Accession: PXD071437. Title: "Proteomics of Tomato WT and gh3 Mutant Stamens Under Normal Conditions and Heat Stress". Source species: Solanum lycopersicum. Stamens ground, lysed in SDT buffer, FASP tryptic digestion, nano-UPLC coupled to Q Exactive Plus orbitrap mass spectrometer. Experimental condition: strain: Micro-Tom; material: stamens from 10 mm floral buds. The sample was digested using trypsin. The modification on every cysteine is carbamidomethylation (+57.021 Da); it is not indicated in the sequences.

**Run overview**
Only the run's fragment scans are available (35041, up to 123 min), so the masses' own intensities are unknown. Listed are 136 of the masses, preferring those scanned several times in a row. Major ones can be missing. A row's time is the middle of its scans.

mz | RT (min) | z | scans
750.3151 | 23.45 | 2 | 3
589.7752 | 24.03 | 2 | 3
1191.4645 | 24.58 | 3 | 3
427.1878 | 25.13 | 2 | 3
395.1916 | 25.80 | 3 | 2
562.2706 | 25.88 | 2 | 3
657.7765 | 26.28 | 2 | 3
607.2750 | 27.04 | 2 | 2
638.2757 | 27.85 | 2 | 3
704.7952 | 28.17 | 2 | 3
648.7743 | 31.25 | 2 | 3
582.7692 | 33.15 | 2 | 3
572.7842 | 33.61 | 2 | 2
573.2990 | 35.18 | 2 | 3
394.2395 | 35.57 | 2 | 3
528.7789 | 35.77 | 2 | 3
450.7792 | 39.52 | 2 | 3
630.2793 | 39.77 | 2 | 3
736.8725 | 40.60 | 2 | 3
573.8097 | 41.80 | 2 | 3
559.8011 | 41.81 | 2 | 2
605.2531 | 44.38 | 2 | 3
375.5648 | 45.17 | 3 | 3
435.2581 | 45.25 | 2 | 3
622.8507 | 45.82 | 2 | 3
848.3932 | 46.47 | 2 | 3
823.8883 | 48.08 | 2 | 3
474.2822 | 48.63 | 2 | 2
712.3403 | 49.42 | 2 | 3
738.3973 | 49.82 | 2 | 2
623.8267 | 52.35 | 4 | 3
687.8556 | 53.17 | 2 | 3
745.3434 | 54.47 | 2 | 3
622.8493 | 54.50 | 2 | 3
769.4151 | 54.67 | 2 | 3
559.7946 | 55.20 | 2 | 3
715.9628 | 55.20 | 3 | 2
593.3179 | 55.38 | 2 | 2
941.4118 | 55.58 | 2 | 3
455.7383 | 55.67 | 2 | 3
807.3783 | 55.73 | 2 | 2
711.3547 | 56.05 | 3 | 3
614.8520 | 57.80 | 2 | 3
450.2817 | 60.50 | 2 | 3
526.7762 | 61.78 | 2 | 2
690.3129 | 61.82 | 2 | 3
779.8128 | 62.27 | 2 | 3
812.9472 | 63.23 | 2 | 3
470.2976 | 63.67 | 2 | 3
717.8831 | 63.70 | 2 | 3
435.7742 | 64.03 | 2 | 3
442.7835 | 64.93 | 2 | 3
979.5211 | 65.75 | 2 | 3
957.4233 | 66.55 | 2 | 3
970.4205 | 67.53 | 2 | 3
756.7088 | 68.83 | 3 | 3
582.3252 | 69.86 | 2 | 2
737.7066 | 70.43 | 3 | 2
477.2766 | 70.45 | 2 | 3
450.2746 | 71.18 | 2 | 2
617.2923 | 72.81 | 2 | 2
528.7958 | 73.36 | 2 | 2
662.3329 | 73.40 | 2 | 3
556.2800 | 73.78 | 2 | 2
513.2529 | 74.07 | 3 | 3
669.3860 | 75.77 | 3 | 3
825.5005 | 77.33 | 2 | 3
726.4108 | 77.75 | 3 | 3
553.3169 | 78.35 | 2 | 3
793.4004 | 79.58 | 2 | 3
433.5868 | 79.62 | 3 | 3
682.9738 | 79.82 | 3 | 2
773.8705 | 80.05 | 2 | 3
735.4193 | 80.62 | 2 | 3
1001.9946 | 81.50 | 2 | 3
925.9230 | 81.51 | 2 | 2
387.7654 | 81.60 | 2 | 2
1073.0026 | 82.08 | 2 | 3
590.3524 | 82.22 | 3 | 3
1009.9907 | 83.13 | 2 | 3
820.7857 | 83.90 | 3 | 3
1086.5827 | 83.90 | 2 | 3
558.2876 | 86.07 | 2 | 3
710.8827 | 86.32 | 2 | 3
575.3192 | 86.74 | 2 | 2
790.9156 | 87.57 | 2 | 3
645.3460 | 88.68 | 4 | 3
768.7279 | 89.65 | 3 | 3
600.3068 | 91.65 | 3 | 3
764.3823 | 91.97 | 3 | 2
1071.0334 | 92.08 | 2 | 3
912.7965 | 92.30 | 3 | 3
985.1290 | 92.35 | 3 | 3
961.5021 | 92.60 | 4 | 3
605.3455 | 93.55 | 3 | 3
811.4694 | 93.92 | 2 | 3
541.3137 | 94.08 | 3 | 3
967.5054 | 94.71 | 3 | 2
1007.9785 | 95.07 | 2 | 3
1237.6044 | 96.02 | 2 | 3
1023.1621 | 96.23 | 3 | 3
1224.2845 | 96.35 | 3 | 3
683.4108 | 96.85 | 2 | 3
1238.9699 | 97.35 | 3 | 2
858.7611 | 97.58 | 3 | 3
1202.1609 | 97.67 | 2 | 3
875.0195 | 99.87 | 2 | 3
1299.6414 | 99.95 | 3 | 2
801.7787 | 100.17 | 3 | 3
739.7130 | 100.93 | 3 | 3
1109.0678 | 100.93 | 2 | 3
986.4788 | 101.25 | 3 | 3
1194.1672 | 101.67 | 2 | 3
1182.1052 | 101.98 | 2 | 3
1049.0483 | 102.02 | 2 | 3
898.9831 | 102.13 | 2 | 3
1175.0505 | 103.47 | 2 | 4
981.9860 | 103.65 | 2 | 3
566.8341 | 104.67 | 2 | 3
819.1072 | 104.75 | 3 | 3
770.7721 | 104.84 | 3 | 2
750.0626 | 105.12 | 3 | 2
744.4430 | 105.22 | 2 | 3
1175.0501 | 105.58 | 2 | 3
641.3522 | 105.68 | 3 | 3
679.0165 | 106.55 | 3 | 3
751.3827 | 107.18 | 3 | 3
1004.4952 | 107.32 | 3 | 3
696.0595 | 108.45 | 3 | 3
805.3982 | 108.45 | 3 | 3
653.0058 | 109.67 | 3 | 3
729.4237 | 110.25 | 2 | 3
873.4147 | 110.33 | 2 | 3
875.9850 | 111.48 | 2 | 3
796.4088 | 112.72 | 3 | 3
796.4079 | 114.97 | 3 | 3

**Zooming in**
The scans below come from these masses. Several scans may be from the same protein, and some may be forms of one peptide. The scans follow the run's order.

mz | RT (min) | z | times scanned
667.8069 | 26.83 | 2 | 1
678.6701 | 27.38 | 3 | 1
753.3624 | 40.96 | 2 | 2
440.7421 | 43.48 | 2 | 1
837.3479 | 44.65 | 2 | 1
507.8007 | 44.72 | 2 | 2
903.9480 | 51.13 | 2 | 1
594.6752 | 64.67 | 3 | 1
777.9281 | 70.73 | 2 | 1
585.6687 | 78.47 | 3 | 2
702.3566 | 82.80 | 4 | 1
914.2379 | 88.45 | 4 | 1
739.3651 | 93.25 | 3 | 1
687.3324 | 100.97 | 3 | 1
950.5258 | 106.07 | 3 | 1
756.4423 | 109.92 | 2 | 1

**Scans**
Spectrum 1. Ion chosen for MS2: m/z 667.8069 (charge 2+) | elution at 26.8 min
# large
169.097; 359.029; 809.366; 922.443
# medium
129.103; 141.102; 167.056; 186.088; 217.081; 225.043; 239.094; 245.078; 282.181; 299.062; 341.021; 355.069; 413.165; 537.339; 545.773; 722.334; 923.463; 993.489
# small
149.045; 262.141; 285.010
Labelled peaks:
722.334: y(7)
809.366: y(8)
922.443: y(9)
993.489: y(10)
545.773: y(11)++
245.078: b(2)
413.165: b(4)
129.103: y(1)-H2O
217.081: a(2)
282.181: int(PAI)
Ranking:
1. DEPAISSGDTQSK	90%
From: Uncharacterized protein (LOC101258660, A0A3Q7GU91)

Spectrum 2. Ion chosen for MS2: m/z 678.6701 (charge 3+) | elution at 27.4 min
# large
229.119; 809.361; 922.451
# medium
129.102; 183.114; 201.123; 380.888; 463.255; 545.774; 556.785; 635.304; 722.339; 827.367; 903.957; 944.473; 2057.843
Compared with scan 1, the neutral mass is about 699.39 Da heavier. Shared peaks include that scan's y(7), y(8), y(9) and y(11)++. Shifted by that mass: that scan's b(2) to 944.473 (b(9) here).
Labelled peaks:
463.255: y(4)
635.304: y(6)
722.339: y(7)
809.361: y(8)
922.451: y(9)
545.774: y(11)++
229.119: b(2)
944.473: b(9)
556.785: b(11)++
129.102: y(1)-H2O
201.123: a(2)
Ranking:
1. LDAGSKKDEPAISSGDTQSK	90%
From: Uncharacterized protein (LOC101258660, A0A3Q7GU91)

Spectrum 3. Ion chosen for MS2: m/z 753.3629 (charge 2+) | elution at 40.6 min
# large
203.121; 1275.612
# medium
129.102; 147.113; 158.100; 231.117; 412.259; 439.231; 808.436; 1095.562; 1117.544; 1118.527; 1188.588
Labelled peaks:
147.113: y(1)
1188.588: y(12)
1275.612: y(13)
231.117: b(2)
129.102: y(1)-H2O
203.121: a(2)
Ranking:
1. MVSEKMAGGENPAGK	30%
From: Adenylate isopentenyltransferase (SlIPT2, I0IUP7), if the peptide is right

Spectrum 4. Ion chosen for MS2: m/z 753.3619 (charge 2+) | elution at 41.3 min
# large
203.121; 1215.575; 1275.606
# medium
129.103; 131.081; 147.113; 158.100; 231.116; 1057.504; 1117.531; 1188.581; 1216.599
Labelled peaks:
147.113: y(1)
1188.581: y(12)
1275.606: y(13)
231.116: b(2)
129.103: y(1)-H2O
203.121: a(2)
Ranking:
1. MVSEKMAGGENPAGK	60%
From: Adenylate isopentenyltransferase (SlIPT2, I0IUP7), if the peptide is right

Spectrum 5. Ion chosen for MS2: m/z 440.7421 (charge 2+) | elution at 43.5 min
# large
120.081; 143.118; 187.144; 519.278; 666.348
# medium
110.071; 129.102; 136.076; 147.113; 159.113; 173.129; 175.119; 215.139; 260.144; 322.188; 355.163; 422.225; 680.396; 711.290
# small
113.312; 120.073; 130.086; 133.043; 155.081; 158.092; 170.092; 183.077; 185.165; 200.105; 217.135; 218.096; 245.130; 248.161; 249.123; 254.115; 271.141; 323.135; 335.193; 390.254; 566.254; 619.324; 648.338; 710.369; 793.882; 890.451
Labelled peaks:
147.113: y(1)
248.161: y(2)
335.193: y(3)
422.225: y(4)
519.278: y(5)
260.144: y(5)++
666.348: y(6)
215.139: b(2)
129.102: y(1)-H2O
130.086: y(1)-NH3
648.338: y(6)-H2O
187.144: a(2)
217.135: int(FP-CO)
245.130: int(FP)
120.081: immonium F
Ranking:
1. TLFPSSTK	99%
From: Pectin acetylesterase (LOC101257906, A0A3Q7IDN2)

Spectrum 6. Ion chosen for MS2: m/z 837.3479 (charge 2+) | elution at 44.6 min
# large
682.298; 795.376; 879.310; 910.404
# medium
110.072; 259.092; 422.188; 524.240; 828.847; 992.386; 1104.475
Labelled peaks: nothing assigned
Ranking: no confident match

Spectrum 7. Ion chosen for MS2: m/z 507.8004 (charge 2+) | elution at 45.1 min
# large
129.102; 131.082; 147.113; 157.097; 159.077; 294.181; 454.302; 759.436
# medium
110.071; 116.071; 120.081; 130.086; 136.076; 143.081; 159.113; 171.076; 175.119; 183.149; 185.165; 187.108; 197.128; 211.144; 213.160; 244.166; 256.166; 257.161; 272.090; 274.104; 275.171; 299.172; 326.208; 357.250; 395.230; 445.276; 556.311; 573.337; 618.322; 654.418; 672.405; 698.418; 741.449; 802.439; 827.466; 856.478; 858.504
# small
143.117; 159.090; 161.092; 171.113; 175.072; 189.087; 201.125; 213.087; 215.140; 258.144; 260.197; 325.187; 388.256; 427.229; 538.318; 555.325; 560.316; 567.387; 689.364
Labelled peaks:
147.113: y(1)
275.171: y(2)
388.256: y(3)
445.276: y(4)
573.337: y(5)
672.405: y(6)
759.436: y(7)
858.504: y(8)
157.097: b(2)
256.166: b(3)
130.086: y(1)-NH3
257.161: y(2)-H2O
258.144: y(2)-NH3
556.311: y(5)-NH3
325.187: b(4)-H2O
129.102: a(2)
299.172: int(QGL)
427.229: int(QGLQ)
Ranking:
1. GVVSVQGLQK	99%
From: Pectin acetylesterase (LOC101257906, A0A3Q7IDN2)

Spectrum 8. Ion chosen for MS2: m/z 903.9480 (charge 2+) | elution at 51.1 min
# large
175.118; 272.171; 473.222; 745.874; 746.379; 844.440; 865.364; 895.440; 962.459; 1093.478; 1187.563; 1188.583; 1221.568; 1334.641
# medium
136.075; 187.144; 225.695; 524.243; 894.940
Labelled peaks:
175.118: y(1)
524.243: y(4)
865.364: y(7)
1093.478: y(9)
1221.568: y(10)
1334.641: y(11)
473.222: b(4)
187.144: a(2)
894.940: prec-H2O++
136.075: immonium Y
895.440: prec-H2O++ isotope
Ranking:
1. TLEEIKEVPEDEGYR	90%
From: Uncharacterized protein (LOC101258660, A0A3Q7GU91)

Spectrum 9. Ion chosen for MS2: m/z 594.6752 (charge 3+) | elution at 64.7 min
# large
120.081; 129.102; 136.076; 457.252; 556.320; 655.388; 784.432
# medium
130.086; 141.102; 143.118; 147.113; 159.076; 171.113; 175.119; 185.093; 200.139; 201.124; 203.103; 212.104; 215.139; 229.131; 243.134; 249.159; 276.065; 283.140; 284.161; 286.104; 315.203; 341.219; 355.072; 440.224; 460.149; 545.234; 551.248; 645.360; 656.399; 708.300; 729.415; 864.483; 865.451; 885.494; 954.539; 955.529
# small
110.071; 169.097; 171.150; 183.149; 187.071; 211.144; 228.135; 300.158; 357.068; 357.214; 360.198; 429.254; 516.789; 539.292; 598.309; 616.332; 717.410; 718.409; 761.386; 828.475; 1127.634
Labelled peaks:
175.119: y(1)
360.198: y(3)
457.252: y(4)
229.131: y(4)++
556.320: y(5)
655.388: y(6)
784.432: y(7)
954.539: y(9)
357.214: b(3)
616.332: b(6)
729.415: b(7)
828.475: b(8)
885.494: b(9)
1127.634: b(11)
440.224: y(4)-NH3
539.292: y(5)-NH3
211.144: b(2)-NH3
300.158: b(6)-NH3++
143.118: int(GI-CO)
159.076: int(TG)
171.113: int(GI)
185.093: int(TT-H2O)
203.103: int(TT)
212.104: int(PN)
215.139: int(LE-CO)
243.134: int(LE)
283.140: int(PNA)
Ranking:
1. VKETTGIVGLEVVPNAR	99%
From: Uncharacterized protein (LOC101258660, A0A3Q7GU91)

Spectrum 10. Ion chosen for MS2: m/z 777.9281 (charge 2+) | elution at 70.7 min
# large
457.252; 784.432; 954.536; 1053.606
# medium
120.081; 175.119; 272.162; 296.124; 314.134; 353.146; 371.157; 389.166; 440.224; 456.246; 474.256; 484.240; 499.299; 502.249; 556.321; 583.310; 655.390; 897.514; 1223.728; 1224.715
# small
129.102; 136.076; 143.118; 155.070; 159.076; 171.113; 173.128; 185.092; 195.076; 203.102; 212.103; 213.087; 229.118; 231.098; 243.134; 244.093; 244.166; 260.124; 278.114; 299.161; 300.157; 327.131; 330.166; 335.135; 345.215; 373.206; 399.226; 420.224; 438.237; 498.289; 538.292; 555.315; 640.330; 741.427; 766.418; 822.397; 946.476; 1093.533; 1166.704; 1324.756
Compared with scan 9, this peptide measures about 227.16 Da lighter. The peaks in common include scan 9's y(1), y(4), y(5), y(6), y(7) and y(9). Moved by the same mass: that scan's b(6) to 389.166 (b(4) here), b(7) to 502.249 (b(5) here).
Labelled peaks:
175.119: y(1)
457.252: y(4)
556.321: y(5)
655.390: y(6)
784.432: y(7)
897.514: y(8)
954.536: y(9)
1053.606: y(10)
1324.756: y(13)
231.098: b(2)
389.166: b(4)
502.249: b(5)
440.224: y(4)-NH3
766.418: y(7)-H2O
213.087: b(2)-H2O
314.134: b(3)-H2O
371.157: b(4)-H2O
484.240: b(5)-H2O
583.310: b(6)-H2O
640.330: b(7)-H2O
203.102: a(2)
474.256: a(5)
143.118: int(GI-CO)
159.076: int(TG)
171.113: int(GI)
212.103: int(PN)
229.118: int(EV)
243.134: int(LE)
260.124: int(TTG)
272.162: int(TGI)
300.157: int(GLE)
373.206: int(TTGI)
399.226: int(VGLE)
Ranking:
1. ETTGIVGLEVVPNAR	99%
From: Uncharacterized protein (LOC101258660, A0A3Q7GU91)

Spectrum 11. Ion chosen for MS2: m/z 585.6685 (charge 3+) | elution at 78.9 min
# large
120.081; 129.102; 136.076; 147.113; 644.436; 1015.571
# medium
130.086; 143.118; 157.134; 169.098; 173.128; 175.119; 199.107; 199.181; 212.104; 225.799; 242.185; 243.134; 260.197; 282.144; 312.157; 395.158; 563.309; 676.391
Labelled peaks:
147.113: y(1)
260.197: y(2)
129.102: b(2)++
130.086: y(1)-NH3
242.185: y(2)-H2O
Ranking:
1. KKWGTTNQNPINIIK	60%
From: Uncharacterized protein (A0A3Q7GY75), if the peptide is right

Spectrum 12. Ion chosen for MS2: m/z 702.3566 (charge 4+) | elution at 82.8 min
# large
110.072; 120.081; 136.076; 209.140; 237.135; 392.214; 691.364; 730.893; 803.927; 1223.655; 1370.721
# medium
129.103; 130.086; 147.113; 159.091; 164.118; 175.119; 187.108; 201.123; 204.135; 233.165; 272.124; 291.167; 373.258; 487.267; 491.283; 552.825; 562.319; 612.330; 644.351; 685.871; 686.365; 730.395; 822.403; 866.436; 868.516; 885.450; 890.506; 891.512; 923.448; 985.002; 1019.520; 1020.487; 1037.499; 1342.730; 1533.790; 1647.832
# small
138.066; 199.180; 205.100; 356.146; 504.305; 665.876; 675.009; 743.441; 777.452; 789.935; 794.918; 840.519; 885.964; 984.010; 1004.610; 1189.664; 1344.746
Labelled peaks:
147.113: y(1)
204.135: y(2)
291.167: y(3)
392.214: y(4)
491.283: y(5)
562.319: y(6)
691.364: y(7)
822.403: y(8)
923.448: y(9)
1037.499: y(10)
237.135: b(2)
552.825: b(10)++
665.876: b(12)++
730.395: b(13)++
487.267: b(13)+++
803.927: b(14)++
129.103: y(1)-H2O
130.086: y(1)-NH3
187.108: y(2)-NH3
794.918: b(14)-H2O++
984.010: b(17)-H2O++
209.140: a(2)
201.123: int(VT)
356.146: int(PEE)
504.305: int(PLHR)
110.072: immonium H
120.081: immonium F
136.076: immonium Y
730.893: b(13)++ isotope
Ranking:
1. HVPLHRPGPLPEEFYNTMEAVTSGK	99%
From: Uncharacterized protein (LOC101258660, A0A3Q7GU91)

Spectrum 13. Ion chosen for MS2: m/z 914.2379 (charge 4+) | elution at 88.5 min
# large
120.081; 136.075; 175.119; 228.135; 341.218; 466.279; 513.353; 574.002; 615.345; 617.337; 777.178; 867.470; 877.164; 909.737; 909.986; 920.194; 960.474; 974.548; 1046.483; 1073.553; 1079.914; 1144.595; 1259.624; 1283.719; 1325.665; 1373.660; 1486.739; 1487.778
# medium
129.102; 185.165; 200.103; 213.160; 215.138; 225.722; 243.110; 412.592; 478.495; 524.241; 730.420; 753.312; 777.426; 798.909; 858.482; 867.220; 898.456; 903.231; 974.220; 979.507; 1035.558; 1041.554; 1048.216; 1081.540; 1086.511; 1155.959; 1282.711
Labelled peaks: nothing assigned
Ranking: unknown

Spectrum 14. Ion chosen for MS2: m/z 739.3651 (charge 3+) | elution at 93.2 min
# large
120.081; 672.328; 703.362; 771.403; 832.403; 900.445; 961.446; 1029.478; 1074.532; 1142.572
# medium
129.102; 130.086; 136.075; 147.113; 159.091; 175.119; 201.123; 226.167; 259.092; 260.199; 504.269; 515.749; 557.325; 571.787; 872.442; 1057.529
Labelled peaks:
147.113: y(1)
260.199: y(2)
504.269: y(4)
703.362: y(6)
832.403: y(7)
961.446: y(8)
1074.532: y(9)
672.328: b(6)
771.403: b(7)
900.445: b(8)
1029.478: b(9)
1142.572: b(10)
571.787: b(10)++
129.102: y(1)-H2O
130.086: y(1)-NH3
872.442: a(8)
259.092: int(EE)
Ranking:
1. RLGCGQVEELIEEAQDELK	99%
From: Uncharacterized protein (LOC101258660, A0A3Q7GU91)

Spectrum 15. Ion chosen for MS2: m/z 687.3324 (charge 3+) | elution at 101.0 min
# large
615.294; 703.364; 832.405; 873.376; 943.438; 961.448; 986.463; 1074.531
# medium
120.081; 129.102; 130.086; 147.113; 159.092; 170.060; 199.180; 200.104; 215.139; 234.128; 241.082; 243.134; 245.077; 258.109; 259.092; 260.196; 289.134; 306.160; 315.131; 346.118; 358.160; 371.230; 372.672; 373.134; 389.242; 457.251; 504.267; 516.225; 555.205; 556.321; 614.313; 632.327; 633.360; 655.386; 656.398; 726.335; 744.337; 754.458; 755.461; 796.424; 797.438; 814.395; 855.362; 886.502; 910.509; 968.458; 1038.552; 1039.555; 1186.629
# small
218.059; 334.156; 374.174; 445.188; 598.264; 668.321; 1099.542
Against scan 14, the neutral mass is about 156.10 Da lighter. Recurring here: that scan's y(1), y(2), y(4), y(6), y(7), y(8) and y(9). Moved by the same mass: that scan's b(6) to 516.225 (b(5) here), b(7) to 615.294 (b(6) here), b(8) to 744.337 (b(7) here), b(9) to 873.376 (b(8) here), b(10) to 986.463 (b(9) here).
Labelled peaks:
147.113: y(1)
260.196: y(2)
389.242: y(3)
504.267: y(4)
632.327: y(5)
703.364: y(6)
832.405: y(7)
961.448: y(8)
1074.531: y(9)
516.225: b(5)
615.294: b(6)
744.337: b(7)
873.376: b(8)
986.463: b(9)
1099.542: b(10)
129.102: y(1)-H2O
130.086: y(1)-NH3
371.230: y(3)-H2O
614.313: y(5)-H2O
814.395: y(7)-H2O
943.438: y(8)-H2O
598.264: b(6)-NH3
726.335: b(7)-H2O
855.362: b(8)-H2O
968.458: b(9)-H2O
200.104: int(AQ)
215.139: int(EL-CO)
218.059: int(GC)
241.082: int(EE-H2O)
243.134: int(EL)
245.077: int(DE)
259.092: int(EE)
315.131: int(AQD)
346.118: int(CGQ)
358.160: int(VEE)
373.134: int(QDE)
445.188: int(CGQV)
Ranking:
1. LGCGQVEELIEEAQDELK	99%
From: Uncharacterized protein (LOC101258660, A0A3Q7GU91)
Probable co-eluting peptide: AGELTAAELDSLMVVVANPR, charge 3, m/z 686.03; its peaks: b(3) 258.109, y(4) 457.251, y(5) 556.321, y(6) 655.386, y(7) 754.458

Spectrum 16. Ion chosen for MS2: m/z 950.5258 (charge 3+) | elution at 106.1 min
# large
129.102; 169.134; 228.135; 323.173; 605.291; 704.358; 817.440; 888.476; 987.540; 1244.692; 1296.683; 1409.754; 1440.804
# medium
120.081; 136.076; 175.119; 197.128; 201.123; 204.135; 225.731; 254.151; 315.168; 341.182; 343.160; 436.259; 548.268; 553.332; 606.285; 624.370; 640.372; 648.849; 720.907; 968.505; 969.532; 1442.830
Labelled peaks:
204.135: y(2)
548.268: y(6)
605.291: y(7)
704.358: y(8)
817.440: y(9)
888.476: y(10)
987.540: y(11)
1244.692: y(14)
1440.804: y(16)
720.907: y(16)++
640.372: b(6)
1296.683: b(12)
648.849: b(12)++
1409.754: b(13)
129.102: y(1)-H2O
315.168: y(3)-H2O
969.532: y(11)-H2O
169.134: int(PV-CO)
197.128: int(PV)
201.123: int(LS)
228.135: int(NI)
254.151: int(PVG)
341.182: int(PVGS)
343.160: int(NLD)
553.332: int(PVGSLV)
Ranking:
1. AEKPTLSNINLDIPVGSLVAIVGGTGEGK	90%
From: ABC-type xenobiotic transporter (ABCC6, A0A3Q7HKB1)

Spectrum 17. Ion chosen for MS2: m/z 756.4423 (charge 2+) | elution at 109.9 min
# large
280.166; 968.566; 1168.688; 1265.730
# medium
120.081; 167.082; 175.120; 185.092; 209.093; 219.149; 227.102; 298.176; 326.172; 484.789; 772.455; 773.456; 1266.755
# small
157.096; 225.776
Labelled peaks:
175.120: y(1)
772.455: y(6)
968.566: y(8)
484.789: y(8)++
1168.688: y(10)
1265.730: y(11)
219.149: a(2)
157.096: int(PS-CO)
167.082: int(PS-H2O)
185.092: int(PS)
280.166: int(PSL-H2O)
298.176: int(PSL)
120.081: immonium F
Ranking:
1. VFPSLPVAINWLR	90%
From: Folylpolyglutamate synthase (A0A3Q7GP62)

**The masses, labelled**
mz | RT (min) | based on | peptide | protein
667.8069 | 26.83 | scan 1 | DEPAISSGDTQSK | Uncharacterized protein (A0A3Q7GU91)
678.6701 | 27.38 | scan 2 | LDAGSKKDEPAISSGDTQSK | Uncharacterized protein (A0A3Q7GU91)
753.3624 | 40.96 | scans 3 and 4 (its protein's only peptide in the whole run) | MVSEKMAGGENPAGK (uncertain) | SlIPT2, if the peptide is right (rests on one peptide)
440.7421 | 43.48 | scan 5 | TLFPSSTK | Pectin acetylesterase (A0A3Q7IDN2)
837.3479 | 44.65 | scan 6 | unlabelled | -
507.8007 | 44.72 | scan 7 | GVVSVQGLQK | Pectin acetylesterase (A0A3Q7IDN2)
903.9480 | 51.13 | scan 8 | TLEEIKEVPEDEGYR | Uncharacterized protein (A0A3Q7GU91)
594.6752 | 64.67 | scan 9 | VKETTGIVGLEVVPNAR | Uncharacterized protein (A0A3Q7GU91)
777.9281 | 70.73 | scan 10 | ETTGIVGLEVVPNAR | Uncharacterized protein (A0A3Q7GU91)
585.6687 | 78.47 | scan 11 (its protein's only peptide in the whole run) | KKWGTTNQNPINIIK (uncertain) | Uncharacterized protein (A0A3Q7GY75), if the peptide is right (rests on one peptide)
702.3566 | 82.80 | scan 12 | HVPLHRPGPLPEEFYNTMEAVTSGK | Uncharacterized protein (A0A3Q7GU91)
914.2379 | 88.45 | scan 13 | unlabelled | -
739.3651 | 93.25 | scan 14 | RLGCGQVEELIEEAQDELK | Uncharacterized protein (A0A3Q7GU91)
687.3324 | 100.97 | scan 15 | LGCGQVEELIEEAQDELK | Uncharacterized protein (A0A3Q7GU91)
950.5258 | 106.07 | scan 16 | AEKPTLSNINLDIPVGSLVAIVGGTGEGK | ABCC6
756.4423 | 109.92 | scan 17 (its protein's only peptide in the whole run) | VFPSLPVAINWLR | Folylpolyglutamate synthase (A0A3Q7GP62) (rests on one peptide)

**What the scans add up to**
- Scans 1, 2, 8, 9, 10, 12, 14 and 15: 8 peptides of Uncharacterized protein (LOC101258660, A0A3Q7GU91). These scans cover residues 16-32, 42-56, 82-100 and 131-175 of its 175 residues.
- Scans 5 and 7: 2 peptides of Pectin acetylesterase (LOC101257906, A0A3Q7IDN2). These scans cover residues 213-220 and 248-257 of its 416 residues.